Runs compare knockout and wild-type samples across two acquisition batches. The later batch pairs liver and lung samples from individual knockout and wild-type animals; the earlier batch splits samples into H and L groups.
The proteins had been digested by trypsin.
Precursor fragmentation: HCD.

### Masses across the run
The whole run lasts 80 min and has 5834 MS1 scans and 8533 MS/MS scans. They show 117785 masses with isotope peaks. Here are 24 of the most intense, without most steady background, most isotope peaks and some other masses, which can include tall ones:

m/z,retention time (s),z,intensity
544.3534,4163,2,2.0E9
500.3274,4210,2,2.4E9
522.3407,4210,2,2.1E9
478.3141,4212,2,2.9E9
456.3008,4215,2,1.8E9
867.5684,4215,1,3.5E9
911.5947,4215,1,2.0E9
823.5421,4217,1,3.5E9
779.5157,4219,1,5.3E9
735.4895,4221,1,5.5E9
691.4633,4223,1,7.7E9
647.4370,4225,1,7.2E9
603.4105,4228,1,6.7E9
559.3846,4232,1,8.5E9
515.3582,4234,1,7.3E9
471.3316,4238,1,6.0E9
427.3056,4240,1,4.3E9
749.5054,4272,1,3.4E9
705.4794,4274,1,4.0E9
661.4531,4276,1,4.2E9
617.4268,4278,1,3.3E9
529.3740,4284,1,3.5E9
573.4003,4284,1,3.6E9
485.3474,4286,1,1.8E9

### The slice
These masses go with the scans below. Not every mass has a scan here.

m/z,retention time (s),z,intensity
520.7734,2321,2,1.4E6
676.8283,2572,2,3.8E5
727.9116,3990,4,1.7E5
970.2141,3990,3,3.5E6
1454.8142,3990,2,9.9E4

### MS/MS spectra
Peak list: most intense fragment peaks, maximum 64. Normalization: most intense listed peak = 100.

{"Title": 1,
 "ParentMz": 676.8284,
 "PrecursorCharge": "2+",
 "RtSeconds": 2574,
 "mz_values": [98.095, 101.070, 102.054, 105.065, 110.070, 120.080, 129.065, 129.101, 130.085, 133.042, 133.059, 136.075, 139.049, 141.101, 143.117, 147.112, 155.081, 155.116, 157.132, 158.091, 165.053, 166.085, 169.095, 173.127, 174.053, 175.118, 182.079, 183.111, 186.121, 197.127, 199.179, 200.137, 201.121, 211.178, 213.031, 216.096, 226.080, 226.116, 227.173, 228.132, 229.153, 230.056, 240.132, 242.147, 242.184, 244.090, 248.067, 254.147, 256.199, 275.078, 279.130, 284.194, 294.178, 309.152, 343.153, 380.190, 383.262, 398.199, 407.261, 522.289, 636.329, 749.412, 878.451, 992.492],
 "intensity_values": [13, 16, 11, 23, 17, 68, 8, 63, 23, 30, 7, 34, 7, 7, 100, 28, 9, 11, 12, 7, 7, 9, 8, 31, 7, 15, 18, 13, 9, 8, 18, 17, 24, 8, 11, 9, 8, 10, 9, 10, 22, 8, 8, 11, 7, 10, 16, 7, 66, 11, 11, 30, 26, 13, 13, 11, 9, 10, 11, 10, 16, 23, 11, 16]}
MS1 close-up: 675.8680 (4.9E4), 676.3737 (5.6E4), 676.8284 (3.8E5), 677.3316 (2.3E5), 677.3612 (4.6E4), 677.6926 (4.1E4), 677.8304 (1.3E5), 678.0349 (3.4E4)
Identified fragments:
| m/z | ion |
|---|---|
| 147.112 | y1 +K |
| 294.178 | y2 +F |
| 407.261 | y3 +L |
| 522.289 | y4 +D |
| 636.329 | y5 +N |
| 749.412 | y6 +L |
| 878.451 | y7 +E |
| 992.492 | y8 +N |
| 201.121 | b2 +IS |
| 129.101 | y1-H2O |
| 130.085 | y1-NH3 |
| 183.111 | b2-H2O |
| 173.127 | a2 |
| 343.153 | internal LND |
| 102.054 | immonium E |
| 120.080 | immonium F |
| 133.042 | immonium C(cam) |
Candidate sequences:
- ISC[Carbamidomethyl]NELNDLFK, probability 0.99

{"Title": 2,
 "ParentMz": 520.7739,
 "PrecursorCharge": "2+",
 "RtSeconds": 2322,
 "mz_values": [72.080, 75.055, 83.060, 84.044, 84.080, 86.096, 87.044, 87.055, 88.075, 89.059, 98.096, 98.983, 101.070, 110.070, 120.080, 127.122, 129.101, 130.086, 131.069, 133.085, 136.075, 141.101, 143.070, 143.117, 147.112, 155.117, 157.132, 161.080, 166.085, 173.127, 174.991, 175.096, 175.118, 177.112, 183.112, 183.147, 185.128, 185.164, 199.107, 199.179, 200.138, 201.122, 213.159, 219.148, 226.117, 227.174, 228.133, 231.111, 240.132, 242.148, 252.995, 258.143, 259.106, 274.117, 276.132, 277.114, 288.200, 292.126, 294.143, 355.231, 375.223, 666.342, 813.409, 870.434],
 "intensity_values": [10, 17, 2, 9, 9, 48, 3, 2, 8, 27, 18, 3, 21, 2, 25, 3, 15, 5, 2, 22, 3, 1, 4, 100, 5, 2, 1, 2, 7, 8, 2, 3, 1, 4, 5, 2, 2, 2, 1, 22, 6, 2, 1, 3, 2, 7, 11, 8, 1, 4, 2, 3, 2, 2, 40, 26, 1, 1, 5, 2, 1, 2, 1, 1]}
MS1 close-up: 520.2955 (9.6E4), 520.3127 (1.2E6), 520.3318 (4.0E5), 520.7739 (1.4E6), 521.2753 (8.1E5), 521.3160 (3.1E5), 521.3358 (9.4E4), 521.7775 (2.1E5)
Identified fragments:
| m/z | ion |
|---|---|
| 147.112 | y1 +K |
| 375.223 | y3 +VE |
| 813.409 | y7 |
| 870.434 | y8 +G |
| 228.133 | b2 +[Carbamidomethyl]-IG |
| 129.101 | y1-H2O |
| 130.086 | y1-NH3 |
| 258.143 | y2-H2O |
| 143.117 | a1 |
| 200.138 | a2 |
| 274.117 | internal FGS-H2O |
| 292.126 | internal FGS |
| 72.080 | immonium V |
| 84.044 | immonium E-H2O |
| 84.080 | immonium K-NH3 |
| 86.096 | immonium L/I |
| 120.080 | immonium F |
Candidate sequences:
- [Carbamidomethyl]-IGFGSFVEK, probability 0.35
- [Carbamidomethyl]-LGFGSFVEK, probability 0.35
The I/L forms fit the peaks equally well.

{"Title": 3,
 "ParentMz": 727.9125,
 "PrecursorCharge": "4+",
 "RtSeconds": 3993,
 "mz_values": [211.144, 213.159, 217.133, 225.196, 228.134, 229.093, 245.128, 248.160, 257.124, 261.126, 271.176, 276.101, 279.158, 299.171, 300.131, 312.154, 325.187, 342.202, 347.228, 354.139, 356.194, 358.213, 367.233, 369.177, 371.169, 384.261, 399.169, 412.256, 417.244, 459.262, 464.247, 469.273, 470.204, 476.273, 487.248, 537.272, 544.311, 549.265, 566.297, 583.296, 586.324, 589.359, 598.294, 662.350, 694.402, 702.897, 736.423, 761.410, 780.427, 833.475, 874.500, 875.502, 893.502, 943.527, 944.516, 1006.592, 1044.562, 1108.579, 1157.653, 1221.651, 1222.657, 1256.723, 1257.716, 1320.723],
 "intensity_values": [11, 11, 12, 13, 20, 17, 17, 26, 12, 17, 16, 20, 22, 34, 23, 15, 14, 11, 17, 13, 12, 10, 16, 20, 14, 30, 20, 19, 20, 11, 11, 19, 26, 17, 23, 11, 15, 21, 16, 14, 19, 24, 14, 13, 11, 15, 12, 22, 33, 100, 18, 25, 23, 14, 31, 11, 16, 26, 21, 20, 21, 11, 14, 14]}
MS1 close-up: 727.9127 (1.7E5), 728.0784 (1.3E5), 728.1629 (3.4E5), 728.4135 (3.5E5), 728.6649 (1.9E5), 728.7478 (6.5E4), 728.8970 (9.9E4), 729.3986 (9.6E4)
Identified fragments:
| m/z | ion |
|---|---|
| 248.160 | y2 +TK |
| 347.228 | y3 +V |
| 476.273 | y4 +E |
| 589.359 | y5 +L |
| 736.423 | y6 +F |
| 833.475 | y7 +P |
| 417.244 | y7^2 |
| 1108.579 | y9 +M[Oxidation]Q |
| 1221.651 | y10 +I |
| 1320.723 | y11 +V |
| 299.171 | b4 |
| 412.256 | b5 +I |
| 469.273 | b6 +G |
| 780.427 | b9 +PVD |
| 893.502 | b10 +L |
| 1006.592 | b11 +L |
| 943.527 | y8-H2O |
| 944.516 | y8-NH3 |
| 1044.562 | y9-CH4SO |
| 1157.653 | y10-CH4SO |
| 1256.723 | y11-CH4SO |
| 875.502 | b10-H2O |
| 271.176 | a4 |
| 384.261 | a5 |
| 213.159 | internal LV |
| 217.133 | internal PF-CO |
| 228.134 | internal LGG |
| 229.093 | internal NN |
| 245.128 | internal PF |
| 257.124 | internal NAA |
| 261.126 | internal IM[Oxidation] |
| 276.101 | internal M[Oxidation]Q |
| 300.131 | internal NNA |
| 312.154 | internal PVD |
| 325.187 | internal GIGP |
| 342.202 | internal DLL |
| 358.213 | internal PFL |
| 367.233 | internal IGPV |
| 369.177 | internal GPVD |
| 371.169 | internal NNAA |
| 487.248 | internal PFLE |
| 586.324 | internal PFLEV |
| 1222.657 | y10 M+1 |
| 1257.716 | y11-CH4SO M+1 |
Candidate sequences:
- ALGGIGPVDLLVNNAALVIM[Oxidation]QPFLEVTK, probability 0.99

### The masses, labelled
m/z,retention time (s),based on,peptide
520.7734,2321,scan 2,[Carbamidomethyl]-IGFGSFVEK (only a guess)
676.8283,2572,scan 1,ISC[Carbamidomethyl]NELNDLFK
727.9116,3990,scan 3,ALGGIGPVDLLVNNAALVIM[Oxidation]QPFLEVTK
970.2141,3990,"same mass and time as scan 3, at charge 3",ALGGIGPVDLLVNNAALVIM[Oxidation]QPFLEVTK
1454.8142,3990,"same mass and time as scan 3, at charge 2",ALGGIGPVDLLVNNAALVIM[Oxidation]QPFLEVTK